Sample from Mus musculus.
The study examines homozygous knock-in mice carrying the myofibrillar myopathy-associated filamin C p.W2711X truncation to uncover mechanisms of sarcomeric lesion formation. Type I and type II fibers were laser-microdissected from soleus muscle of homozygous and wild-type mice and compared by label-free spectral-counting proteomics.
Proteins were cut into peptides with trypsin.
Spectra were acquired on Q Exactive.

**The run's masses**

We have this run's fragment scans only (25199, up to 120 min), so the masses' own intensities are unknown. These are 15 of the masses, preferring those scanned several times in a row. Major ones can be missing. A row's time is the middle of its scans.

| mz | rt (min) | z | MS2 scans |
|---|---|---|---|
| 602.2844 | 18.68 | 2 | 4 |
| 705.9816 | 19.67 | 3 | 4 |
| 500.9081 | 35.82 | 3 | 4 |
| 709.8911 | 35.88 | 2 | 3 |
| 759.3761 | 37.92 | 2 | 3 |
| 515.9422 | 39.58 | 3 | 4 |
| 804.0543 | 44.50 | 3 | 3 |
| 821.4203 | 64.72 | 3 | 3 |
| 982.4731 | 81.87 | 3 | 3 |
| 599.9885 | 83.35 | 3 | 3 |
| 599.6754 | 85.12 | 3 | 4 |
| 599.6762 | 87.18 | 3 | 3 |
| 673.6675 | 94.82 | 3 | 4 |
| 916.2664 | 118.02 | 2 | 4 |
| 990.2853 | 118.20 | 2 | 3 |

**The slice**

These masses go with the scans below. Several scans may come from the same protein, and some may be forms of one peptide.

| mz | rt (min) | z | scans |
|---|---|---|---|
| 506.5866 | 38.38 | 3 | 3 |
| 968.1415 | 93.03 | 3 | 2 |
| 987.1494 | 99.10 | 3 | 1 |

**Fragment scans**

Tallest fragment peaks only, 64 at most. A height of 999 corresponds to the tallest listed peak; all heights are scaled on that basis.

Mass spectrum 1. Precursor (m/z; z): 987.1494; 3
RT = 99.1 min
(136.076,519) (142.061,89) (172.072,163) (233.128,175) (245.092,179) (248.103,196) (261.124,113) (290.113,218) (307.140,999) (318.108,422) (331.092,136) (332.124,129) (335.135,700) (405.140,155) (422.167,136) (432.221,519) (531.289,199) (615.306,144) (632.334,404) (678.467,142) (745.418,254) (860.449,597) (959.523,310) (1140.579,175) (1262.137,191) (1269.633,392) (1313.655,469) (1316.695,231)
Ions assigned:
432.22,y4
531.29,y5
632.33,y6
745.42,y7
860.45,y8
959.52,y9
1269.63,y22^2+
172.07,b1
335.14,b2
422.17,b3
615.31,y6-NH3
318.11,b2-NH3
405.14,b3-NH3
307.14,a2
233.13,PY-CO internal
261.12,PY internal
136.08,imm. Y
First choice: (cam)-NYSPYYNTIDDLKDQIVDLTVGNNK
ID confidence: doubtful, 35%
Could also be: other (leaning, 65%)

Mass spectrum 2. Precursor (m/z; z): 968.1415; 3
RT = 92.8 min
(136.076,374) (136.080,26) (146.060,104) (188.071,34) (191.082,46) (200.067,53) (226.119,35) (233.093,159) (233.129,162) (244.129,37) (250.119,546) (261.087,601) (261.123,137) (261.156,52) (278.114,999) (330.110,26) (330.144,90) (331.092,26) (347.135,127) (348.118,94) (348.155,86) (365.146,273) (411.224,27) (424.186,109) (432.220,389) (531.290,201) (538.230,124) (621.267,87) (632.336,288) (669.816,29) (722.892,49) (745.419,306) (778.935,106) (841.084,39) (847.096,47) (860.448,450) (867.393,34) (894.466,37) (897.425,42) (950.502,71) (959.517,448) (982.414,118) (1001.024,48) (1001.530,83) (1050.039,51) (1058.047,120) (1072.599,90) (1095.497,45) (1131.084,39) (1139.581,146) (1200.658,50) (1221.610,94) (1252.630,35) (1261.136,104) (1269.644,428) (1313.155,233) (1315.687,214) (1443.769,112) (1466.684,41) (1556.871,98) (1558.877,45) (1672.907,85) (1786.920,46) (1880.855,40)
Ions assigned:
261.16,y2
432.22,y4
531.29,y5
632.34,y6
745.42,y7
860.45,y8
959.52,y9
1072.60,y10
1200.66,y11
1315.69,y12
1443.77,y13
1556.87,y14
778.94,y14^2+
1786.92,y16
950.50,y17^2+
1001.02,y18^2+
1058.05,y19^2+
1139.58,y20^2+
1269.64,y22^2+
1313.16,y23^2+
278.11,b2
365.15,b3
244.13,y2-NH3
1261.14,y22-NH3^2+
261.09,b2-NH3
347.14,b3-H2O
348.12,b3-NH3
250.12,a2
233.13,PY-CO internal
261.12,PY internal
330.14,YSP-H2O internal
348.16,YSP internal
424.19,PYY internal
538.23,PYYN internal
136.08,imm. Y
1001.53,y18^2+ 13C
First choice: NYSPYYNTIDDLKDQIVDLTVGNNK
ID confidence: confident, 99%

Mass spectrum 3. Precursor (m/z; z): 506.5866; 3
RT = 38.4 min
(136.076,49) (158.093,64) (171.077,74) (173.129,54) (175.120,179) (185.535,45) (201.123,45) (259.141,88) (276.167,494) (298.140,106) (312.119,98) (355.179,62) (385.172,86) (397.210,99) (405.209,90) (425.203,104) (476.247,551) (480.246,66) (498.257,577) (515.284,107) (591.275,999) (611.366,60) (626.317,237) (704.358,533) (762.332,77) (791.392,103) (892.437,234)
Ions assigned: none
First choice: no reliable match

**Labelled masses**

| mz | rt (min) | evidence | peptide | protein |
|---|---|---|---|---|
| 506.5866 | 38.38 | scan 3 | no label | - |
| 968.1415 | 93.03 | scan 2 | NYSPYYNTIDDLKDQIVDLTVGNNK | KRT9 of Homo sapiens (or a close relative), a contaminant |
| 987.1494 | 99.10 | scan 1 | (cam)-NYSPYYNTIDDLKDQIVDLTVGNNK (only a guess) | KRT9 of Homo sapiens (or a close relative), a contaminant, if the peptide is right |